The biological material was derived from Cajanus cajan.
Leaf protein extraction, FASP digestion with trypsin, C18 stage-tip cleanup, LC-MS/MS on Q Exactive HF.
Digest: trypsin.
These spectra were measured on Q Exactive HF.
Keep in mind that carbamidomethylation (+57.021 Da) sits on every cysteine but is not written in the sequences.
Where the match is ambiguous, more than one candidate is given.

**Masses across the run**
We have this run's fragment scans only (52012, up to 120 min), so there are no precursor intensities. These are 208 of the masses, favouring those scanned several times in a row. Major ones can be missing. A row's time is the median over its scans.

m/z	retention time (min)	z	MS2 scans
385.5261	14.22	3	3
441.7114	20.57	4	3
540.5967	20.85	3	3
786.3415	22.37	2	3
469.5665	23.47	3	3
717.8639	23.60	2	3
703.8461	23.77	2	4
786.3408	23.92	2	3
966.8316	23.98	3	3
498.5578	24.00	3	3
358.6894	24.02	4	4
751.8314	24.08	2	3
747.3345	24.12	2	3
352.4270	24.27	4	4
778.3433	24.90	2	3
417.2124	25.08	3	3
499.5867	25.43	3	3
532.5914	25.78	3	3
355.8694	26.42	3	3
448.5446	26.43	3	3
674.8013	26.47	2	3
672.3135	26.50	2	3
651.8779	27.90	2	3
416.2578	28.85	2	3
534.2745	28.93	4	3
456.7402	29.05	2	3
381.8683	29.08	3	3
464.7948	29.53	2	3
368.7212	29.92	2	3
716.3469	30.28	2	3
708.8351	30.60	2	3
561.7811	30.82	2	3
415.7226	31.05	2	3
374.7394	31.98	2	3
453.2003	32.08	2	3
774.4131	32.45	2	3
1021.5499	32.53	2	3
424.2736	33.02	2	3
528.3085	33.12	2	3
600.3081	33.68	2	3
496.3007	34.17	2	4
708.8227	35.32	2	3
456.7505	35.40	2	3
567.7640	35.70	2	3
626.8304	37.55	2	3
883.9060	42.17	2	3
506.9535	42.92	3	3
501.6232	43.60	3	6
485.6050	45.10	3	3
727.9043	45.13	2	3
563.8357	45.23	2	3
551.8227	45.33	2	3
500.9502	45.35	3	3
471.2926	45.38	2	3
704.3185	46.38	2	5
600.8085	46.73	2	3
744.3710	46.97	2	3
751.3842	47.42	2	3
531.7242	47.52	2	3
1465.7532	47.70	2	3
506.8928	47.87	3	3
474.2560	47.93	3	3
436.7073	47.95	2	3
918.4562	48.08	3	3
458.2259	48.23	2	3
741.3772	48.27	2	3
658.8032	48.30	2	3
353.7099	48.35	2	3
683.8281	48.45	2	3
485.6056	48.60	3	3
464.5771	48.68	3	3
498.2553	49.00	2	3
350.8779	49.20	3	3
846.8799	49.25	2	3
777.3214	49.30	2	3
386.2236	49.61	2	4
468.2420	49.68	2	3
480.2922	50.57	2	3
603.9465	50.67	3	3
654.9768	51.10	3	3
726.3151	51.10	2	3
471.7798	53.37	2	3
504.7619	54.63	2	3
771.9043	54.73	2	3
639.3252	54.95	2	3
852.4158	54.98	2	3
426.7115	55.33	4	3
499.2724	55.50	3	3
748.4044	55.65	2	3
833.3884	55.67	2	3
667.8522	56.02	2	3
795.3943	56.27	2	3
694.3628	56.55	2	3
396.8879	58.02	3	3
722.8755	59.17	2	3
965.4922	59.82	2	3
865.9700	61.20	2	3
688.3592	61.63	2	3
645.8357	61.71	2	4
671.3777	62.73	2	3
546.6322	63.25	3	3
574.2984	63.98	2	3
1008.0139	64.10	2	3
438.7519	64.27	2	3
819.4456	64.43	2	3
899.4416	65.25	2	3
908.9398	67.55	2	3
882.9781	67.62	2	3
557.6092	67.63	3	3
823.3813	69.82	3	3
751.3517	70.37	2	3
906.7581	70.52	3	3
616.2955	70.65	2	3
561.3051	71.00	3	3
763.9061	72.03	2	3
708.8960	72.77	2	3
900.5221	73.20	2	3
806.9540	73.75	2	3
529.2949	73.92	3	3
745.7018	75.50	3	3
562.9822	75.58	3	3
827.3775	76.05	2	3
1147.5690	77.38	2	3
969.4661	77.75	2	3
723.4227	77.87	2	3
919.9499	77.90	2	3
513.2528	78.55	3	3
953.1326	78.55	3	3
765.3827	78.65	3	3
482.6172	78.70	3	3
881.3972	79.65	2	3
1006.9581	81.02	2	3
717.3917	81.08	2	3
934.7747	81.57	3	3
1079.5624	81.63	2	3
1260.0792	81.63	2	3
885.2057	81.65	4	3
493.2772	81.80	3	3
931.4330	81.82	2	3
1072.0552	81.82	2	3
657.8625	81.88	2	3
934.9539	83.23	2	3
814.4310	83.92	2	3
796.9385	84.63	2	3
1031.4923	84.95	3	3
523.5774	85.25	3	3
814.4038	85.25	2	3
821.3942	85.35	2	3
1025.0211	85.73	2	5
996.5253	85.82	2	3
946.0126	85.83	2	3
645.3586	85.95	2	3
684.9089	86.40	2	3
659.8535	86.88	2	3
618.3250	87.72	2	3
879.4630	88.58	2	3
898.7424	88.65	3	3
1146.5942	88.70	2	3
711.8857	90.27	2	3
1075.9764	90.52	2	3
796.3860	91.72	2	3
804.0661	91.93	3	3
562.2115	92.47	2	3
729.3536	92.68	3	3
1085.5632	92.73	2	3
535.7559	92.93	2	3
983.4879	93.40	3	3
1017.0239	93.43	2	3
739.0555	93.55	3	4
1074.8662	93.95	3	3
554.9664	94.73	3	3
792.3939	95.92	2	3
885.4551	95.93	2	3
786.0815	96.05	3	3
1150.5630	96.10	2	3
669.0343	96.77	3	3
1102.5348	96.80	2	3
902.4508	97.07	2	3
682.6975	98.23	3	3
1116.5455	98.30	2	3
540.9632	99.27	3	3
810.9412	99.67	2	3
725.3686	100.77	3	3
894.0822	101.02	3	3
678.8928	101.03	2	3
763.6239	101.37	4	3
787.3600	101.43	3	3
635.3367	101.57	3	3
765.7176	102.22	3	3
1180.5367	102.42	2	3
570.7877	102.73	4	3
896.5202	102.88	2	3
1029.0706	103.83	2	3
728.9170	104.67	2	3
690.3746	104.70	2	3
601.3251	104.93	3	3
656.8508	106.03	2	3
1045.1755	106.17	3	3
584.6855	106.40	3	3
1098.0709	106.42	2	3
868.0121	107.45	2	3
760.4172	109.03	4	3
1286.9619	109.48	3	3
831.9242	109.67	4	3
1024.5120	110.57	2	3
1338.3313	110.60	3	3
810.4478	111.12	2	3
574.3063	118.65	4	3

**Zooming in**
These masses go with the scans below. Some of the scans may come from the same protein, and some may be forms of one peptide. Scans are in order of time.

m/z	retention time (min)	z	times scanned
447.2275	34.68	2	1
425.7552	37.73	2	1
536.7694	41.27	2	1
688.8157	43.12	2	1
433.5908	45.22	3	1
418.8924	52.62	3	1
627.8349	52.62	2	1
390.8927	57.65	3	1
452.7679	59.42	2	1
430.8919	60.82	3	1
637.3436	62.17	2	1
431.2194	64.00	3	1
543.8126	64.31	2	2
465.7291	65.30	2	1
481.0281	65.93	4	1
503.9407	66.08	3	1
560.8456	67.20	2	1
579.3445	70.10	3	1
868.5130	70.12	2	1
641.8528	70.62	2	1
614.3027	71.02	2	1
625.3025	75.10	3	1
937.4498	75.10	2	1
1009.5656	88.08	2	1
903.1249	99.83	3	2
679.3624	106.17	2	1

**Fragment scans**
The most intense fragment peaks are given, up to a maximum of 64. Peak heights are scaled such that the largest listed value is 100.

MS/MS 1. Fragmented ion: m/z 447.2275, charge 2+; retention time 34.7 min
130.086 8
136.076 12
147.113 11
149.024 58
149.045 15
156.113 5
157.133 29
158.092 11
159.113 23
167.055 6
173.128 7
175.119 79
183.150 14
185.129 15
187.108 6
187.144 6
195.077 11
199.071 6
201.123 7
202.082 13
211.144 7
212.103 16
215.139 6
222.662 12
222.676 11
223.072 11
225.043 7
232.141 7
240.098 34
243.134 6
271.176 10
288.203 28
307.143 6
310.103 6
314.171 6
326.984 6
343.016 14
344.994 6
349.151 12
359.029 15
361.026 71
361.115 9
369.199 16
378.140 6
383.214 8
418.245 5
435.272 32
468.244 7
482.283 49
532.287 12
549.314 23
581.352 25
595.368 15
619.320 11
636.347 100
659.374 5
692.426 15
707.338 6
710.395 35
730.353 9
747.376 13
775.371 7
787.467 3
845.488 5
Likeliest peptide: EQSNFIR - 99%
Assignments:
158.092: y1-NH3
175.119: y1
240.098: b2-H2O
271.176: y2-NH3
288.203: y2
349.151: internal SNF
418.245: y3-NH3
435.272: y3
532.287: y4-NH3
549.314: y4
619.320: y5-NH3
636.347: y5
747.376: y6-NH3
Another precursor seems to contribute: ALEVIHGR/2 at m/z 447.76, with b2 185.129, y2 232.141, b3 314.171, y3 369.199, y4 482.283, y5 581.352, y6 710.395

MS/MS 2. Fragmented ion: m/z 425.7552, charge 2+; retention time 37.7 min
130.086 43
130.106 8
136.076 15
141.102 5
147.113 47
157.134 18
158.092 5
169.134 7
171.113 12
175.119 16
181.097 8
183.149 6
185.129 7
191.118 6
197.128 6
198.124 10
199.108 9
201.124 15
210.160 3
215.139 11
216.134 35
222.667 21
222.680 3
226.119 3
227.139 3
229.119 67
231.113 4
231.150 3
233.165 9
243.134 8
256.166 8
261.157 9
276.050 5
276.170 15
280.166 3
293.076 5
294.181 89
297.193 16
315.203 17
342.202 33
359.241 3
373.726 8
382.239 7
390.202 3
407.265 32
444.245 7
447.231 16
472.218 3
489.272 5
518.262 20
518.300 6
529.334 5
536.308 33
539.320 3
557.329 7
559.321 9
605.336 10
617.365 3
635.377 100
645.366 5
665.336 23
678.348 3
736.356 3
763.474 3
Likeliest peptide: SKVEIFK - 99%
Assignments:
130.086: y1-NH3
147.113: y1
198.124: b2-H2O
199.108: b2-NH3
201.124: internal VE-CO
215.139: internal EI-CO
216.134: b2
229.119: internal VE
233.165: internal IF-CO
243.134: internal EI
261.157: internal IF
276.170: y2-H2O
294.181: y2
297.193: b3-H2O
315.203: b3
342.202: internal VEI
373.726: y6-NH3^2
382.239: y6^2
390.202: internal EIF
407.265: y3
444.245: b4
489.272: internal VEIF
518.300: y4-H2O
529.334: a5
536.308: y4
539.320: b5-H2O
557.329: b5
617.365: y5-H2O
635.377: y5
763.474: y6

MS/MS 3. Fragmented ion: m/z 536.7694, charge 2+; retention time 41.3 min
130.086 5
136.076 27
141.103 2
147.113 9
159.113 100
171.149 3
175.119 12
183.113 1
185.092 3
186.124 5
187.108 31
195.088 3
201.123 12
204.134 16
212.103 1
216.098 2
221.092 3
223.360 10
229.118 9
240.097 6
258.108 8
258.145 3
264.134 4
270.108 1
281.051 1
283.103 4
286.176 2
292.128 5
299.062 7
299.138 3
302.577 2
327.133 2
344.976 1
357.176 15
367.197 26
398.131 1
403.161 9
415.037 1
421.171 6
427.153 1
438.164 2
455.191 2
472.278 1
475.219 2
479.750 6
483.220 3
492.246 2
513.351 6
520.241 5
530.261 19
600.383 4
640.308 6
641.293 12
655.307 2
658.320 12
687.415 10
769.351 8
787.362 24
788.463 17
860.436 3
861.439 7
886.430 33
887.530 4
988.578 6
Likeliest peptide: SVVEQYYGK - 99%
Assignments:
130.086: y1-NH3
136.076: imm. Y
147.113: y1
159.113: a2
186.124: y2-H2O
187.108: b2
201.123: internal VE-CO
204.134: y2
221.092: internal YG
229.118: internal VE
240.097: internal EQ-H2O
258.108: internal EQ
264.134: internal QY-CO
286.176: b3
292.128: internal QY
299.138: internal YY-CO
327.133: internal YY
357.176: internal VEQ
367.197: y3
403.161: internal EQY-H2O
421.171: internal EQY
455.191: internal QYY
520.241: internal VEQY
530.261: y4
641.293: y5-NH3
658.320: y5
769.351: y6-H2O
787.362: y6
886.430: y7

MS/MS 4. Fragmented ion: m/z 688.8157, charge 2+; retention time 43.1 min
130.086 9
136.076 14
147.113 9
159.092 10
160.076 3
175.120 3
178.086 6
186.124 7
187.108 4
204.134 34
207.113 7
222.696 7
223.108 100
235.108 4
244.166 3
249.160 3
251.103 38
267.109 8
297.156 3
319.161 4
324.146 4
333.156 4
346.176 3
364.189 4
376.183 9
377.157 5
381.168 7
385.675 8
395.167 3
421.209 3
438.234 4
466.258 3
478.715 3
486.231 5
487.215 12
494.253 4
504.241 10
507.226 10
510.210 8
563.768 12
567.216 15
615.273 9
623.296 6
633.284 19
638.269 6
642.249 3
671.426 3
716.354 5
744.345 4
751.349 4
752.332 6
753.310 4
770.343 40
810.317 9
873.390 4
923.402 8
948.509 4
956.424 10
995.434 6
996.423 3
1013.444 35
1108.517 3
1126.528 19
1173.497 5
Likeliest peptide: SYLGWHEQGDGK - 99%
Assignments:
130.086: y1-NH3
136.076: imm. Y
147.113: y1
159.092: imm. W
186.124: y2-H2O
187.108: y2-NH3
204.134: y2
223.108: a2
251.103: b2
267.109: internal HE
319.161: y3
324.146: internal WH
346.176: b3-H2O
364.189: b3
376.183: y4
377.157: internal HEQ-H2O
381.168: internal GWH
385.675: y7^2
395.167: internal HEQ
421.209: b4
478.715: y8^2
486.231: y5-H2O
487.215: y5-NH3
494.253: internal LGWH
504.241: y5
507.226: y9^2
510.210: internal GWHE
563.768: y10^2
615.273: y6-H2O
633.284: y6
716.354: a6
744.345: b6
752.332: y7-H2O
753.310: y7-NH3
770.343: y7
873.390: b7
956.424: y8
995.434: y9-H2O
996.423: y9-NH3
1013.444: y9
1108.517: y10-H2O
1126.528: y10
1173.497: b10

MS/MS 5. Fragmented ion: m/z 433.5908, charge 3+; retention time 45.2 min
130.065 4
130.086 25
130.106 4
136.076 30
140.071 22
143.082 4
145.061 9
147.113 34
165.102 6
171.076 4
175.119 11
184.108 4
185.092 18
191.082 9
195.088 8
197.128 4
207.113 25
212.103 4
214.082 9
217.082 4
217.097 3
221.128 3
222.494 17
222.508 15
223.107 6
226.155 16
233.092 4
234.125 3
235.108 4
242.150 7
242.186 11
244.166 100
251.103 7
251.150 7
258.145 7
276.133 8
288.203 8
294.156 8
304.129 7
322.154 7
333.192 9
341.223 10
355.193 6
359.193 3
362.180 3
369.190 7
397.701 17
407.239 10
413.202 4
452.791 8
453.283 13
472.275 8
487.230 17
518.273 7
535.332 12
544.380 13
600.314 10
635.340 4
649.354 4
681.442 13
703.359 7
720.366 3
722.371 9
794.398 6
Likeliest peptide: QTFQLHGVLKK - 90%
Assignments:
130.086: y1-NH3
147.113: y1
212.103: b2-H2O
294.156: internal HGV
341.223: y6^2
369.190: b6-H2O^2
397.701: b7-H2O^2
407.239: internal LHGV
453.283: y8-NH3^2
487.230: b4-H2O
535.332: y9^2
544.380: y5
600.314: b5-H2O
681.442: y6
794.398: b7-H2O

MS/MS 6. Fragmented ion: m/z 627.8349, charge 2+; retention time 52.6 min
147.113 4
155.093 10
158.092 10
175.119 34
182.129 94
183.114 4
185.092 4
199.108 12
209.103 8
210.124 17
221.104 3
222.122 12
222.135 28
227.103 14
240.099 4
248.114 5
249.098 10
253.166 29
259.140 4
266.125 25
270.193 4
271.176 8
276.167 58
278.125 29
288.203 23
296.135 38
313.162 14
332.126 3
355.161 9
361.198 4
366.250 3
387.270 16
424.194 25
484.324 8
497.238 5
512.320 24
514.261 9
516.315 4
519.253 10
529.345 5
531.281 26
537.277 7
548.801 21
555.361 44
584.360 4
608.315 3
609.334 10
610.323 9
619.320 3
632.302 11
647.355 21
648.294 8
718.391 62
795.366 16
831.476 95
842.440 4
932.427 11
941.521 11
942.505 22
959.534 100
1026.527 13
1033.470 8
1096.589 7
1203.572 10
Likeliest peptide: SAHQLAMEVIR - 99%
Assignments:
158.092: y1-NH3
175.119: y1
209.103: internal AH
266.125: internal HQ
270.193: y2-H2O
271.176: y2-NH3
278.125: b3-H2O
288.203: y2
296.135: b3
332.126: internal AME
387.270: y3
424.194: b4
516.315: y4
537.277: b5
548.801: y9^2
608.315: b6
619.320: precursor-NH3^2
647.355: y5
718.391: y6
831.476: y7
941.521: y8-H2O
942.505: y8-NH3
959.534: y8
1096.589: y9

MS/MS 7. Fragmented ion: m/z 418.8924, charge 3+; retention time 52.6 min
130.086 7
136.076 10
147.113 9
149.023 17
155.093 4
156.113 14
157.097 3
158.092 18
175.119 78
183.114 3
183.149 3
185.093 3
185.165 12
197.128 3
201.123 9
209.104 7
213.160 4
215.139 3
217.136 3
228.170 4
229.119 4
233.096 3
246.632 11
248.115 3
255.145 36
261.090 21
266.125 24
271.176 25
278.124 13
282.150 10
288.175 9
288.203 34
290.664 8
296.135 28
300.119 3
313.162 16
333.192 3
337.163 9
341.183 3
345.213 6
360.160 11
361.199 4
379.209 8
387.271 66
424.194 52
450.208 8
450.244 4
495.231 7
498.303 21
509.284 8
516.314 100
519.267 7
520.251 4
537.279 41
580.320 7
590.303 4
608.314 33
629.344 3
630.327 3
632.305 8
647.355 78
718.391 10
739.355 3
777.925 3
The same neutral mass as scan 6, at another charge and at about the same time. Recurring here: that scan's b5, b6, y1, y2, y3, y4, y5 and y6.
Likeliest peptide: SAHQLAMEVIR - 99%
Assignments:
158.092: y1-NH3
175.119: y1
185.165: internal VI-CO
201.123: internal EV-CO
209.104: internal AH
213.160: internal VI
229.119: internal EV
233.096: internal ME-CO
261.090: internal ME
266.125: internal HQ
271.176: y2-NH3
278.124: b3-H2O
288.203: y2
296.135: b3
337.163: internal AHQ
360.160: internal MEV
379.209: internal HQL
387.271: y3
424.194: b4
450.244: internal AHQL
498.303: y4-H2O
509.284: a5
516.314: y4
519.267: b5-H2O
520.251: b5-NH3
537.279: b5
580.320: a6
590.303: b6-H2O
608.314: b6
629.344: y5-H2O
630.327: y5-NH3
647.355: y5
718.391: y6
739.355: b7

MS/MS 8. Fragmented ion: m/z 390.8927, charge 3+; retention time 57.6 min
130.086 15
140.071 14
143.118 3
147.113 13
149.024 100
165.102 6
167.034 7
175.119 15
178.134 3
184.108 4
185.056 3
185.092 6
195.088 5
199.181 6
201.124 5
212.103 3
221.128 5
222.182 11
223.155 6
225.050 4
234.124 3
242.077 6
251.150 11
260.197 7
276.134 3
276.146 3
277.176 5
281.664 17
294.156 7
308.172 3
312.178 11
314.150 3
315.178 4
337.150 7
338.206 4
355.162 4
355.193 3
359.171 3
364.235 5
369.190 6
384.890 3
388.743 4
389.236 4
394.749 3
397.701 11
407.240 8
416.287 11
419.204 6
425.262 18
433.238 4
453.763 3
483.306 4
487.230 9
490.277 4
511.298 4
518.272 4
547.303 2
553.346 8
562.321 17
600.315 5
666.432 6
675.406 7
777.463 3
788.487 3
Against scan 5, the neutral mass is about 128.09 Da lighter. The peaks in common include scan 5's y1. Moved by the same mass, divided by the ion's charge: that scan's y5 to 416.287 (y4 here), y6 to 553.346 (y5 here), y6^2 to 277.176 (y5^2 here).
Likeliest peptide: QTFQLHGVLK - 99%
Assignments:
130.086: y1-NH3
147.113: y1
212.103: b2-H2O
260.197: y2
277.176: y5^2
294.156: internal HGV
308.172: internal LHG
359.171: b3-H2O
369.190: b6-H2O^2
384.890: precursor-H2O^3
389.236: y7-NH3^2
397.701: b7-H2O^2
407.240: internal LHGV
416.287: y4
487.230: b4-H2O
553.346: y5
600.315: b5-H2O
666.432: y6
777.463: y7-NH3

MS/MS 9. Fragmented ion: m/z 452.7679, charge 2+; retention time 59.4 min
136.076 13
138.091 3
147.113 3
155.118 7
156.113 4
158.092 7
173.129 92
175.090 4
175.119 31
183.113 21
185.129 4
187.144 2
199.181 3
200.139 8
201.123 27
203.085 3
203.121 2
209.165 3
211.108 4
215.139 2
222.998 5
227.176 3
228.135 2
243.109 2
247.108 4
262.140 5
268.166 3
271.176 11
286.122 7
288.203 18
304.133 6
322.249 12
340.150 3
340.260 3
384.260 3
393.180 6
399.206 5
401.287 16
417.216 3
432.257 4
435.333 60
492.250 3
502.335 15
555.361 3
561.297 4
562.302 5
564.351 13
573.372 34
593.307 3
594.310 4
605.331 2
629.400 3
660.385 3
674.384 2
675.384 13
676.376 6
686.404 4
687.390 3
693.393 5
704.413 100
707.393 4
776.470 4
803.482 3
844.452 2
Likeliest peptide: TVMATIIR - 99%
Assignments:
158.092: y1-NH3
173.129: a2
175.090: internal MA-CO
175.119: y1
183.113: b2-H2O
187.144: internal TI-CO
199.181: internal II-CO
201.123: b2
203.085: internal MA
215.139: internal TI
227.176: internal II
271.176: y2-NH3
286.122: internal MAT-H2O
288.203: y2
304.133: internal MAT
384.260: y3-NH3
401.287: y3
417.216: internal MATI
502.335: y4
555.361: y5-H2O
573.372: y5
686.404: y6-H2O
687.390: y6-NH3
704.413: y6
803.482: y7

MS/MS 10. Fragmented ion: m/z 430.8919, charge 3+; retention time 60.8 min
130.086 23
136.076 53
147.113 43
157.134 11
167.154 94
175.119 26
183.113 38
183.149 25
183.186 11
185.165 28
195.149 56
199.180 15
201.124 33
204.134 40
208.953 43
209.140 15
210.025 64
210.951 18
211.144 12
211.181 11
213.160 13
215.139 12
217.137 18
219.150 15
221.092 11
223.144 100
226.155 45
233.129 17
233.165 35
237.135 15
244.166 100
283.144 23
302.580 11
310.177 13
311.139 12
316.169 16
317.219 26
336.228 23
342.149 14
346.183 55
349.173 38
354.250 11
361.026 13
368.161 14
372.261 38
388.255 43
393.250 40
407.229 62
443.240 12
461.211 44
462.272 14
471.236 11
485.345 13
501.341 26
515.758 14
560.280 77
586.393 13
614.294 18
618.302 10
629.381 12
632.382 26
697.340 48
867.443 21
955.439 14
Likeliest peptide: LFYGLHVDNGR - 99%
Assignments:
136.076: imm. Y
175.119: y1
233.165: a2
346.183: y3
349.173: y6^2
368.161: internal FYG
461.211: y4
471.236: internal YGLH
515.758: y9^2
560.280: y5
697.340: y6
867.443: y8

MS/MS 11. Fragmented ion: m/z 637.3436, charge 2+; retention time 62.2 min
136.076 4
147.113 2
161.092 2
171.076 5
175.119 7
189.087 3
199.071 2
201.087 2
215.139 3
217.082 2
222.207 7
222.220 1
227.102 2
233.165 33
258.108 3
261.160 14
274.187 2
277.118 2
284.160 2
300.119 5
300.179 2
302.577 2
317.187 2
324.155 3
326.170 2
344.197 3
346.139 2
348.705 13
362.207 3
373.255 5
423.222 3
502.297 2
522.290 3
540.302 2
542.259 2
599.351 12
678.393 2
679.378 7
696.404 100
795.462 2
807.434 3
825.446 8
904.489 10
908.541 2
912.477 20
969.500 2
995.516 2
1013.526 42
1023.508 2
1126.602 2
Likeliest peptide: FLTSEPPEVVR - 99%
Assignments:
161.092: internal TS-CO
171.076: internal TS-H2O
175.119: y1
189.087: internal TS
199.071: internal SE-H2O
215.139: internal LT
217.082: internal SE
227.102: internal EP
233.165: a2
261.160: b2
274.187: y2
300.179: y5^2
324.155: internal EPP
326.170: internal PEV
344.197: b3-H2O
348.705: y6^2
362.207: b3
373.255: y3
423.222: internal PPEV
502.297: y4
522.290: internal PPEVV
599.351: y5
678.393: y6-H2O
679.378: y6-NH3
696.404: y6
807.434: y7-H2O
825.446: y7
912.477: y8
995.516: y9-H2O
1013.526: y9
1126.602: y10

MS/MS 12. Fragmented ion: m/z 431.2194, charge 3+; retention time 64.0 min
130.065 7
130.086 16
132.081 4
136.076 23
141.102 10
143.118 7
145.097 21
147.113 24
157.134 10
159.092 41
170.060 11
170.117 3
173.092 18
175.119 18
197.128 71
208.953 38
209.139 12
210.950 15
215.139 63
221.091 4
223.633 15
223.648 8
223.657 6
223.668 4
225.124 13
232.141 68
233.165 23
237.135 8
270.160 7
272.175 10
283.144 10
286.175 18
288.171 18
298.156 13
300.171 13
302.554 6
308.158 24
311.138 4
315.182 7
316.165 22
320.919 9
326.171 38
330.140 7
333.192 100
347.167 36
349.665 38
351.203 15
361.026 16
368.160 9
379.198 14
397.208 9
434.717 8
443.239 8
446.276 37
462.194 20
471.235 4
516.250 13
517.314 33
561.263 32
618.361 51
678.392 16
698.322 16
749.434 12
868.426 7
Relative to scan 10, this peptide measures about 0.98 Da heavier. The peaks in common include scan 10's y1. Moved by the same mass, divided by the ion's charge: scan 10's y3 to 347.167, y4 to 462.194, y5 to 561.263, y6 to 698.322, y6^2 to 349.665.
Likeliest peptide: LFYGLHVDN[Deamidated]GR - 99%
Assignments:
136.076: imm. Y
175.119: y1
232.141: y2
233.165: a2
330.140: y3-NH3
347.167: y3
349.665: y6^2
368.160: internal FYG
434.717: y8^2
462.194: y4
471.235: internal YGLH
516.250: y9^2
561.263: y5
698.322: y6
868.426: y8

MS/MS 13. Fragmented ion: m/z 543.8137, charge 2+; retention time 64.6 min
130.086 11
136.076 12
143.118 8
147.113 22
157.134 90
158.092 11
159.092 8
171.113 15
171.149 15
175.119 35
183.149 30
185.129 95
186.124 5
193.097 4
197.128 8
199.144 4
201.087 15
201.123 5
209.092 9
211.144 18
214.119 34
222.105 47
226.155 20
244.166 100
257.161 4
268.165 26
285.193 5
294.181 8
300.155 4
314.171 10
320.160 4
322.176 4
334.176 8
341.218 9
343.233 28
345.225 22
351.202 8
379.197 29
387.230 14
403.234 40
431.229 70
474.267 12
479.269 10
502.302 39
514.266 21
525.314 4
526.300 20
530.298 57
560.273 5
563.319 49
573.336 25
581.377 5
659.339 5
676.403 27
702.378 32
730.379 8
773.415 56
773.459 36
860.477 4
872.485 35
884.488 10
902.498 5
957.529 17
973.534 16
Likeliest peptide: LAEPLGYVPK - 99%
Assignments:
130.086: y1-NH3
136.076: imm. Y
147.113: y1
157.134: a2
185.129: b2
226.155: y2-H2O
244.166: y2
268.165: internal PLG
314.171: b3
320.160: internal GYV
334.176: internal LGY
343.233: y3
387.230: y7^2
431.229: internal PLGY
530.298: internal PLGYV
563.319: y5
676.403: y6
773.459: y7
884.488: y8-H2O
902.498: y8
973.534: y9
Another precursor seems to contribute: GGVVAEVEGLR/2 at m/z 543.30, with y1 175.119, b3 214.119, y3 345.225, y4 474.267, y5 573.336, y6 702.378, y7 773.415, y8 872.485

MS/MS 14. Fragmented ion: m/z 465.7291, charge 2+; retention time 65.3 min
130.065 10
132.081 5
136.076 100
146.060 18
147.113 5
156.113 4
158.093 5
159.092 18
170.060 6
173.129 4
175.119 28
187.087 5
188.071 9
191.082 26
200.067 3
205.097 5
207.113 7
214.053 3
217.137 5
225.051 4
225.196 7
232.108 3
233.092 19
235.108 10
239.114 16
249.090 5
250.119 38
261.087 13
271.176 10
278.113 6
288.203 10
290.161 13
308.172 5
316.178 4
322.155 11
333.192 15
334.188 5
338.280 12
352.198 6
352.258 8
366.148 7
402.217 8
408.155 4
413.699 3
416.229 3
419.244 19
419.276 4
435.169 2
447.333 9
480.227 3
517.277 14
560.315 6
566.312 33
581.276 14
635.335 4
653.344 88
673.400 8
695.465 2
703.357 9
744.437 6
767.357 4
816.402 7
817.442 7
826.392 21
Likeliest peptide: NYSFMIR - 99%
Assignments:
136.076: imm. Y
158.093: y1-NH3
175.119: y1
207.113: internal SF-CO
235.108: internal SF
250.119: a2
261.087: b2-NH3
271.176: y2-NH3
278.113: b2
288.203: y2
366.148: internal SFM
402.217: y3-NH3
419.244: y3
566.312: y4
635.335: y5-H2O
653.344: y5
816.402: y6

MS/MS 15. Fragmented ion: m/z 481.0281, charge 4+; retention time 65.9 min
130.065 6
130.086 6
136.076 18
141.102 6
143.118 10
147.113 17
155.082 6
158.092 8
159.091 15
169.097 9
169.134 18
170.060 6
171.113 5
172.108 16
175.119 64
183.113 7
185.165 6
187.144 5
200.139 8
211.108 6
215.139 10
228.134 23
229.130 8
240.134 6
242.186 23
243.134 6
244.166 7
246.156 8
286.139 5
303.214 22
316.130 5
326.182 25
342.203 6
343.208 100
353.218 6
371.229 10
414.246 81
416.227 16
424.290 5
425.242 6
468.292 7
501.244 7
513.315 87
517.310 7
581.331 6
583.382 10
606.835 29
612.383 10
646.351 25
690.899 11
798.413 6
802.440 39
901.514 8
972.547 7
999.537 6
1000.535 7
Likeliest peptide: LKELVEKWEGPVVAPAR - 99%
Assignments:
141.102: internal AP-CO
143.118: internal VA-CO
155.082: internal GP
158.092: y1-NH3
159.091: imm. W
169.097: internal AP
171.113: internal VA
172.108: y3^2
175.119: y1
215.139: internal EL-CO
229.130: y2-NH3
240.134: internal APA
242.186: b2
243.134: internal EL
246.156: y2
316.130: internal WE
326.182: y3-NH3
342.203: internal ELV
343.208: y3
353.218: b3-H2O
371.229: b3
414.246: y4
501.244: internal KWEG
513.315: y5
583.382: b5
606.835: b10^2
612.383: y6
646.351: b11-H2O^2

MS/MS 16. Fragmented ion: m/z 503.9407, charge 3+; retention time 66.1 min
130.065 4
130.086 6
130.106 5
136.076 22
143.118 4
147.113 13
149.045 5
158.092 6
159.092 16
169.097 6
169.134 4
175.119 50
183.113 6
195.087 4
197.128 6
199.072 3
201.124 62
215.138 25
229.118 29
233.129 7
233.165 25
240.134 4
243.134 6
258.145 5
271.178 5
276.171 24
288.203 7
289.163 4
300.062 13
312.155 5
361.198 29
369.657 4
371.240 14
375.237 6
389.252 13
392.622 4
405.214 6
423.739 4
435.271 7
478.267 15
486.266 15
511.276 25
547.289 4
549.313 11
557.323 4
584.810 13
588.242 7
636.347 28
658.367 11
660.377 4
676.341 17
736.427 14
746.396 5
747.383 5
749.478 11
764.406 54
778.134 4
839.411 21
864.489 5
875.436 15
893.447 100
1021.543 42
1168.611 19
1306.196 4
Compared with scan 1, the neutral mass is about 616.36 Da heavier. Recurring here: that scan's y1, y2, y3, y4 and y5.
Likeliest peptide: VEIFKEQSNFIR - 99%
Assignments:
158.092: y1-NH3
175.119: y1
201.124: a2
215.138: internal EI-CO
229.118: b2
240.134: internal KE-H2O
243.134: internal EI
258.145: internal KE
271.178: y2-NH3
276.171: internal FK
288.203: y2
389.252: internal IFK
405.214: internal FKE
435.271: y3
511.276: y8^2
549.313: y4
584.810: y9^2
636.347: y5
747.383: y6-NH3
764.406: y6
875.436: y7-H2O
893.447: y7
1021.543: y8
1168.611: y9

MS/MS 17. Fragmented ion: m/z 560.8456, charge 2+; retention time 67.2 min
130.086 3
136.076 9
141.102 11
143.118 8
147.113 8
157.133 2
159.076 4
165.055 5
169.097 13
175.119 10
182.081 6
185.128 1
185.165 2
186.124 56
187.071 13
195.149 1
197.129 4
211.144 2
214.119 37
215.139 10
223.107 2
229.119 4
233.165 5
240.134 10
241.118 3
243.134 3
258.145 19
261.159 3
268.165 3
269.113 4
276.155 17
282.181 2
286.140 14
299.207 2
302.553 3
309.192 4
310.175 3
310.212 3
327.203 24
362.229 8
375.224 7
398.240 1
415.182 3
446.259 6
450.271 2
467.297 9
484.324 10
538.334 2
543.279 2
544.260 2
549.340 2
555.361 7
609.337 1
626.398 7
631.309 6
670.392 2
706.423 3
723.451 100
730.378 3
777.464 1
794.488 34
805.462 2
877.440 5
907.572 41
Likeliest peptide: NVLAPAAPLVR - 99%
Assignments:
141.102: internal AP-CO
157.133: internal LA-CO
169.097: internal AP
175.119: y1
185.128: internal LA
186.124: a2
211.144: internal PL
214.119: b2
240.134: internal APA
282.181: internal LAP
299.207: a3
309.192: b3-H2O
310.175: b3-NH3
310.212: internal PLV
327.203: b3
362.229: y7^2
398.240: b4
450.271: internal PAAPL
467.297: y4-NH3
484.324: y4
538.334: y5-NH3
549.340: internal PAAPLV
555.361: y5
626.398: y6
706.423: y7-NH3
723.451: y7
777.464: y8-NH3
794.488: y8
907.572: y9

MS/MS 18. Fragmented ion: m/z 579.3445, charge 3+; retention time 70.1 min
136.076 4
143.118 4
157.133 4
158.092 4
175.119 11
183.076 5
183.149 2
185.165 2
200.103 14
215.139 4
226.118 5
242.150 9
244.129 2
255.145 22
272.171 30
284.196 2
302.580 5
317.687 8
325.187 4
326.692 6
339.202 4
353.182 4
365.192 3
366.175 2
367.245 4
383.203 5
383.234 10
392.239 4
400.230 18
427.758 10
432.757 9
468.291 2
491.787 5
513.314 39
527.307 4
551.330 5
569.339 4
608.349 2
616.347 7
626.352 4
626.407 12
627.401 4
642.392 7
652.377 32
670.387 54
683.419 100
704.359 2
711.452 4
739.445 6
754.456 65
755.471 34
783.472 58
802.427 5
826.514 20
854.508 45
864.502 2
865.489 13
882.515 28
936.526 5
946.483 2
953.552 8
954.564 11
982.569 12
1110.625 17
Likeliest peptide: RPITTTLAQAGLLQPR - 99%
Assignments:
158.092: y1-NH3
175.119: y1
200.103: internal AQ
215.139: internal IT
226.118: internal QP
242.150: internal LQ
255.145: y2-NH3
272.171: y2
284.196: internal GLL
326.692: b6-H2O^2
339.202: internal LQP
367.245: b3
383.203: y3-NH3
383.234: b7-H2O^2
392.239: b7^2
400.230: y3
427.758: b8^2
468.291: b4
491.787: b9^2
513.314: y4
527.307: b10^2
551.330: b5-H2O
569.339: b5
626.352: y12-NH3^2
642.392: a6
652.377: b6-H2O
670.387: b6
683.419: y6
754.456: y7
783.472: b7
826.514: a8
854.508: b8
865.489: y8-NH3
882.515: y8
936.526: y9-NH3
953.552: y9
982.569: b9
1110.625: b11

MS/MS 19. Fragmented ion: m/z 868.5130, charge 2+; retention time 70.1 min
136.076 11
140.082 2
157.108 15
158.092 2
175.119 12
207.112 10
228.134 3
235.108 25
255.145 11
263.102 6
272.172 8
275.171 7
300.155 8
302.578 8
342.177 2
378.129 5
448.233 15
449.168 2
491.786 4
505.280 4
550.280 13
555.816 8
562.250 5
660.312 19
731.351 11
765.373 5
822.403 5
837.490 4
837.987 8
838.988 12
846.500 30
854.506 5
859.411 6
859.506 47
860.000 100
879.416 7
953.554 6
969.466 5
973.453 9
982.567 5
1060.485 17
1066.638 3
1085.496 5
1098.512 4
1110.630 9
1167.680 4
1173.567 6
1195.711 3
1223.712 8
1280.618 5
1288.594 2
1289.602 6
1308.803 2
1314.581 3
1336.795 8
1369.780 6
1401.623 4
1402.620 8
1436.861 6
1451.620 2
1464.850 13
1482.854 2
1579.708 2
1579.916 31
Same neutral mass as scan 18, at another charge and at about the same time. Recurring here: that scan's b8, b9, b9^2, b11, y1, y2 and y9.
Likeliest peptide: RPITTTLAQAGLLQPR - 99%
Assignments:
157.108: y1-H2O
158.092: y1-NH3
175.119: y1
255.145: y2-NH3
272.172: y2
491.786: b9^2
555.816: b11^2
837.490: b8-NH3
854.506: b8
859.506: precursor-H2O^2
860.000: precursor-NH3^2
953.554: y9
982.567: b9
1066.638: y10
1110.630: b11
1167.680: y11
1195.711: a12
1223.712: b12
1308.803: a13
1336.795: b13
1369.780: y13
1436.861: a14
1464.850: b14
1482.854: y14
1579.916: y15

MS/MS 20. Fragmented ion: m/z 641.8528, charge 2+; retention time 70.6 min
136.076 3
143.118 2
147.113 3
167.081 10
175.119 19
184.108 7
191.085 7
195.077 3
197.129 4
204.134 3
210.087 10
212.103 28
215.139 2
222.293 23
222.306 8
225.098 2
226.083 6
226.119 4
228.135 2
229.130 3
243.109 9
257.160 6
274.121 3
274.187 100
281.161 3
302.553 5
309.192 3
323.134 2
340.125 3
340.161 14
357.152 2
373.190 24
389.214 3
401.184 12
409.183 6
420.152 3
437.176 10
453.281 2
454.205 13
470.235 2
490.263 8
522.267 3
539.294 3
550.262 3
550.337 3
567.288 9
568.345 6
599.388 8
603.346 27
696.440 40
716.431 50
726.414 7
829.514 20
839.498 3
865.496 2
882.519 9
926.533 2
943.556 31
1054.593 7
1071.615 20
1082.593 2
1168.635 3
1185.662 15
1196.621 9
Likeliest peptide: PNQNIILTDVR - 90%
Assignments:
175.119: y1
184.108: a2
195.077: b2-NH3
197.129: internal LT-H2O
212.103: b2
215.139: internal LT
228.135: internal NI
243.109: internal NQ
257.160: y2-NH3
274.187: y2
323.134: b3-NH3
340.161: b3
357.152: internal NQN
389.214: y3
437.176: b4-NH3
454.205: b4
470.235: internal NQNI
490.263: y4
539.294: a5
550.262: b5-NH3
567.288: b5
603.346: y5
716.431: y6
829.514: y7
926.533: y8-NH3
943.556: y8
1054.593: y9-NH3
1071.615: y9
1168.635: y10-NH3
1185.662: y10

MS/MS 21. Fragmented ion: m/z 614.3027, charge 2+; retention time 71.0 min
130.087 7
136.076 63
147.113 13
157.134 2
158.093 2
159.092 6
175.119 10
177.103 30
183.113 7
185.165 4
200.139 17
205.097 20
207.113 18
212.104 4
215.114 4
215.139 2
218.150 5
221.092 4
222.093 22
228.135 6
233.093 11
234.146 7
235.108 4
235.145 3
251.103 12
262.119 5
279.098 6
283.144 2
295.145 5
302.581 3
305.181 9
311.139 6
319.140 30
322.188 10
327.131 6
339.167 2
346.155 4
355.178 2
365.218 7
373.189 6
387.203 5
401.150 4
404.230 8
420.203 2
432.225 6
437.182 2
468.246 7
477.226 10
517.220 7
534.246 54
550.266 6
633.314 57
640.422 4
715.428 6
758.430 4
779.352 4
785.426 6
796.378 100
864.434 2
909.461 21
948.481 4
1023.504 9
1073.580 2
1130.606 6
Likeliest peptide: GFNIYVGGGMGR - 99%
Assignments:
136.076: imm. Y
158.093: y1-NH3
175.119: y1
177.103: a2
200.139: internal NI-CO
205.097: b2
215.114: y2-NH3
228.135: internal NI
262.119: internal FN
319.140: b3
346.155: y3-NH3
404.230: a4
420.203: y4
432.225: b4
477.226: y5
517.220: y6-NH3
534.246: y6
633.314: y7
779.352: y8-NH3
796.378: y8
909.461: y9
1023.504: y10

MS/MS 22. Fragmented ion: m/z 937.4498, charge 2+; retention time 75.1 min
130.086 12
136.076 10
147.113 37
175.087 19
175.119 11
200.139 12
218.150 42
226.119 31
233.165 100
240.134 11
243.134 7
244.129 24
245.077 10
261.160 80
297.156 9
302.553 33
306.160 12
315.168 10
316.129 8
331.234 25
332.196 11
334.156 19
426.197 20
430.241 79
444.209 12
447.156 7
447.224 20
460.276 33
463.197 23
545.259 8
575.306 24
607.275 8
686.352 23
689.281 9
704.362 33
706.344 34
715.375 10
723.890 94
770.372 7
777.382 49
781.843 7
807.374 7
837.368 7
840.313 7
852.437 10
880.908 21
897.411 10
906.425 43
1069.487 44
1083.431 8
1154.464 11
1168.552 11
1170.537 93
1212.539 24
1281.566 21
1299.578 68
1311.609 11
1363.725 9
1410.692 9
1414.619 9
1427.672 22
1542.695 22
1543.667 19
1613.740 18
Likeliest peptide: LFADKETYEAMDELAK - 99%
Assignments:
130.086: y1-NH3
136.076: imm. Y
147.113: y1
200.139: y2-H2O
218.150: y2
233.165: a2
243.134: internal EL
244.129: internal DK
245.077: internal DE
261.160: b2
315.168: internal ADK
331.234: y3
332.196: b3
444.209: internal ADKE
447.156: internal EAMD
447.224: b4
460.276: y4
575.306: y5
686.352: b6-H2O
704.362: b6
706.344: y6
777.382: y7
807.374: y14^2
880.908: y15^2
906.425: y8
1069.487: y9
1168.552: b10
1170.537: y10
1414.619: b12
1427.672: y12
1542.695: y13
1543.667: b13
1613.740: y14

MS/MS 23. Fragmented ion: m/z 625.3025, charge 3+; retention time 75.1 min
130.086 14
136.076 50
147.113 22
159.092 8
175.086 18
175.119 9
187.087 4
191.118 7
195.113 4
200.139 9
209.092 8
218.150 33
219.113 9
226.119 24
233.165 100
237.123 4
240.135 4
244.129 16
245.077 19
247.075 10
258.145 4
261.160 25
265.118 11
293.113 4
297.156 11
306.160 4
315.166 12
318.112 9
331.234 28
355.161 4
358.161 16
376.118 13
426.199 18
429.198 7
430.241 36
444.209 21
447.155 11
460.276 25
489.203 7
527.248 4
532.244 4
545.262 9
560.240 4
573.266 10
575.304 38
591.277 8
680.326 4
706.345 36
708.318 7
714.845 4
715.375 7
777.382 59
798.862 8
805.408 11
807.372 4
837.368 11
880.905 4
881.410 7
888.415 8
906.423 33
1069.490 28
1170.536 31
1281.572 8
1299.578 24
The same neutral mass as scan 22, at another charge and at about the same time. Shared peaks include that scan's y5, y6, y7, y8, y9, y10, y14^2 and y15^2.
Likeliest peptide: LFADKETYEAMDELAK - 99%
Assignments:
130.086: y1-NH3
136.076: imm. Y
147.113: y1
191.118: internal FA-CO
200.139: y2-H2O
218.150: y2
219.113: internal FA
233.165: a2
237.123: internal TY-CO
240.135: internal KE-H2O
244.129: internal DK
245.077: internal DE
247.075: internal MD
258.145: internal KE
261.160: b2
265.118: internal TY
293.113: internal YE
315.166: internal ADK
318.112: internal AMD
331.234: y3
358.161: internal DEL
376.118: internal MDE
429.198: internal DELA
444.209: internal ADKE
447.155: internal EAMD
460.276: y4
489.203: internal MDEL
575.304: y5
706.345: y6
777.382: y7
798.862: y14-NH3^2
805.408: b7
807.372: y14^2
880.905: y15^2
881.410: y15^2 isotope
888.415: y8-H2O
906.423: y8
1069.490: y9
1170.536: y10
1281.572: b11-H2O

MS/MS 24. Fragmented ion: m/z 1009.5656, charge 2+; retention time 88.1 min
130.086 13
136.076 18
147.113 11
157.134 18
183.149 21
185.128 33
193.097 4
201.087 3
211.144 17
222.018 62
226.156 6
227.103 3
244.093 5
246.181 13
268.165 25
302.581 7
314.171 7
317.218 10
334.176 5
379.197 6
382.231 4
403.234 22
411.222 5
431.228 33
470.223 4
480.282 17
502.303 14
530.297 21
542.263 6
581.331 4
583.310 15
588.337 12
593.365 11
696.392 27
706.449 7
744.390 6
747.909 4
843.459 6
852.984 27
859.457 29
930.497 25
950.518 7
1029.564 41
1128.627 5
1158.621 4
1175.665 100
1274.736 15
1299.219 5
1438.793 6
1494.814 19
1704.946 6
Compared with scan 13, this peptide measures about 931.50 Da heavier. The peaks in common include that scan's b2, b3 and y1. Moved by the same mass, divided by the ion's charge: that scan's y2 to 1175.665 (y10 here), y3 to 1274.736 (y11 here), y5 to 1494.814 (y13 here), y7 to 1704.946 (y15 here), y7^2 to 852.984 (y15^2 here).
Likeliest peptide: LAEPLGYVPKEDILYAVK - 99%
Assignments:
130.086: y1-NH3
136.076: imm. Y
147.113: y1
157.134: a2
183.149: internal PL-CO
185.128: b2
201.087: internal AE
211.144: internal PL
226.156: internal PK
227.103: internal EP
246.181: y2
268.165: internal PLG
314.171: b3
317.218: y3
334.176: internal LGY
411.222: b4
431.228: internal PLGY
470.223: internal PKED
480.282: y4
530.297: internal PLGYV
581.331: b6
583.310: internal PKEDI
588.337: y10^2
593.365: y5
696.392: internal PKEDIL
706.449: y6
744.390: b7
747.909: y13^2
843.459: b8
852.984: y15^2
950.518: y8
1175.665: y10
1274.736: y11
1494.814: y13
1704.946: y15

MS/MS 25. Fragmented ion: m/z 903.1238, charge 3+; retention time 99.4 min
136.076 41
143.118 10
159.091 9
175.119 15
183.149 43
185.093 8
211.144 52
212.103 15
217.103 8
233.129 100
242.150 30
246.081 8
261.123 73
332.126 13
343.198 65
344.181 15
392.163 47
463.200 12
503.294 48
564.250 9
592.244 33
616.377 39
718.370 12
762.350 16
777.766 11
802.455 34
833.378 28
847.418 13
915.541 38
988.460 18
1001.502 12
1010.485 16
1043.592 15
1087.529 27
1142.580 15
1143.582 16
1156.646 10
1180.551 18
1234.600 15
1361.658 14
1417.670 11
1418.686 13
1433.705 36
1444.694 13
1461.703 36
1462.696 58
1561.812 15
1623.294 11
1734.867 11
Likeliest peptide: PYMAELGLVGDGPNSYQLWLGGNKK - 90%
Assignments:
136.076: imm. Y
159.091: imm. W
212.103: internal PN
233.129: a2
242.150: internal QL
261.123: b2
332.126: internal MAE
392.163: b3
463.200: b4
503.294: y5
564.250: a5
592.244: b5
616.377: y6
762.350: b7
802.455: y7
915.541: y8
1043.592: y9
1561.812: y14

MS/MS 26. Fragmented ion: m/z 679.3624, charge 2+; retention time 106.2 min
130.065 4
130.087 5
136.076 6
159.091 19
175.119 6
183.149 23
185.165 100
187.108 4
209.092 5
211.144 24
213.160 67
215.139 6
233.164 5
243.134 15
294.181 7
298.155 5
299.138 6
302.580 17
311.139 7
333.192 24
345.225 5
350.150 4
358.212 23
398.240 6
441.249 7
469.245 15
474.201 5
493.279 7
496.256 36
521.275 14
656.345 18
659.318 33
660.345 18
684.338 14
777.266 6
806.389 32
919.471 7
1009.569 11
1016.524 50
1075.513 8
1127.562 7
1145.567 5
Likeliest peptide: VLEPLFYYWK - 99%
Assignments:
130.087: y1-NH3
136.076: imm. Y
159.091: imm. W
183.149: internal PL-CO
185.165: a2
211.144: internal PL
213.160: b2
215.139: internal LE-CO
243.134: internal LE
311.139: internal FY
333.192: y2
350.150: internal YW
358.212: internal PLF
474.201: internal FYY
496.256: y3
521.275: internal PLFY
659.318: y4
684.338: internal PLFYY
806.389: y5
919.471: y6
1016.524: y7
1127.562: y8-H2O
1145.567: y8

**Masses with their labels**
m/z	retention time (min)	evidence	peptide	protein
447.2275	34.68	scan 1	EQSNFIR	Sulfite reductase [ferredoxin], chloroplastic (A0A151TLW0)
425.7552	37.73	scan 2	SKVEIFK	Sulfite reductase [ferredoxin], chloroplastic (A0A151TLW0)
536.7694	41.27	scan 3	SVVEQYYGK	Sulfite reductase [ferredoxin], chloroplastic (A0A151TLW0)
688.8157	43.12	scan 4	SYLGWHEQGDGK	Sulfite reductase [ferredoxin], chloroplastic (A0A151TLW0)
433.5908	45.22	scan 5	QTFQLHGVLKK	Sulfite reductase [ferredoxin], chloroplastic (A0A151TLW0)
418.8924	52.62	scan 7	SAHQLAMEVIR	Sulfite reductase [ferredoxin], chloroplastic (A0A151TLW0)
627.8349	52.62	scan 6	SAHQLAMEVIR	Sulfite reductase [ferredoxin], chloroplastic (A0A151TLW0)
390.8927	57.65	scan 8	QTFQLHGVLK	Sulfite reductase [ferredoxin], chloroplastic (A0A151TLW0)
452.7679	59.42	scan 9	TVMATIIR	Sulfite reductase [ferredoxin], chloroplastic (A0A151TLW0)
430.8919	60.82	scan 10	LFYGLHVDNGR	Sulfite reductase [ferredoxin], chloroplastic (A0A151TLW0)
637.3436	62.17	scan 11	FLTSEPPEVVR	Sulfite reductase [ferredoxin], chloroplastic (A0A151TLW0)
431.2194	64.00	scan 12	LFYGLHVDN[Deamidated]GR	Sulfite reductase [ferredoxin], chloroplastic (A0A151TLW0)
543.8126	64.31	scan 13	LAEPLGYVPK	Sulfite reductase [ferredoxin], chloroplastic (A0A151TLW0)
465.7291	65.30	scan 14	NYSFMIR	Sulfite reductase [ferredoxin], chloroplastic (A0A151TLW0)
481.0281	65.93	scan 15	LKELVEKWEGPVVAPAR	Sulfite reductase [ferredoxin], chloroplastic (A0A151TLW0)
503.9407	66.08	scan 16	VEIFKEQSNFIR	Sulfite reductase [ferredoxin], chloroplastic (A0A151TLW0)
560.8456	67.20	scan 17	NVLAPAAPLVR	Sulfite reductase [ferredoxin], chloroplastic (A0A151TLW0)
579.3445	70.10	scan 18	RPITTTLAQAGLLQPR	Sulfite reductase [ferredoxin], chloroplastic (A0A151TLW0)
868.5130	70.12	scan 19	RPITTTLAQAGLLQPR	Sulfite reductase [ferredoxin], chloroplastic (A0A151TLW0)
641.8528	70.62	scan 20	PNQNIILTDVR	Sulfite reductase [ferredoxin], chloroplastic (A0A151TLW0)
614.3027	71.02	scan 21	GFNIYVGGGMGR	Sulfite reductase [ferredoxin], chloroplastic (A0A151TLW0)
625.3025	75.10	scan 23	LFADKETYEAMDELAK	Sulfite reductase [ferredoxin], chloroplastic (A0A151TLW0)
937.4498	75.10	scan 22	LFADKETYEAMDELAK	Sulfite reductase [ferredoxin], chloroplastic (A0A151TLW0)
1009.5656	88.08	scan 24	LAEPLGYVPKEDILYAVK	Sulfite reductase [ferredoxin], chloroplastic (A0A151TLW0)
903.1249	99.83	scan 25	PYMAELGLVGDGPNSYQLWLGGNKK	Sulfite reductase [ferredoxin], chloroplastic (A0A151TLW0)
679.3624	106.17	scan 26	VLEPLFYYWK	Sulfite reductase [ferredoxin], chloroplastic (A0A151TLW0)

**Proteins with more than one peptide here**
- Scans 1, 2, 3, 4, 5, 6, 7, 8, 9, 10, 11, 12, 13, 14, 15, 16, 17, 18, 19, 20, 21, 22, 23, 24, 25 and 26: 22 peptides of Sulfite reductase [ferredoxin], chloroplastic (KK1_021645, A0A151TLW0). These scans cover residues 70-83, 123-129, 163-173, 177-184, 199-209, 243-253, 314-325, 336-353, 387-395, 410-432, 456-466, 471-486, 551-575, 595-604, 625-641, 646-661 and 666-676 of its 688 residues.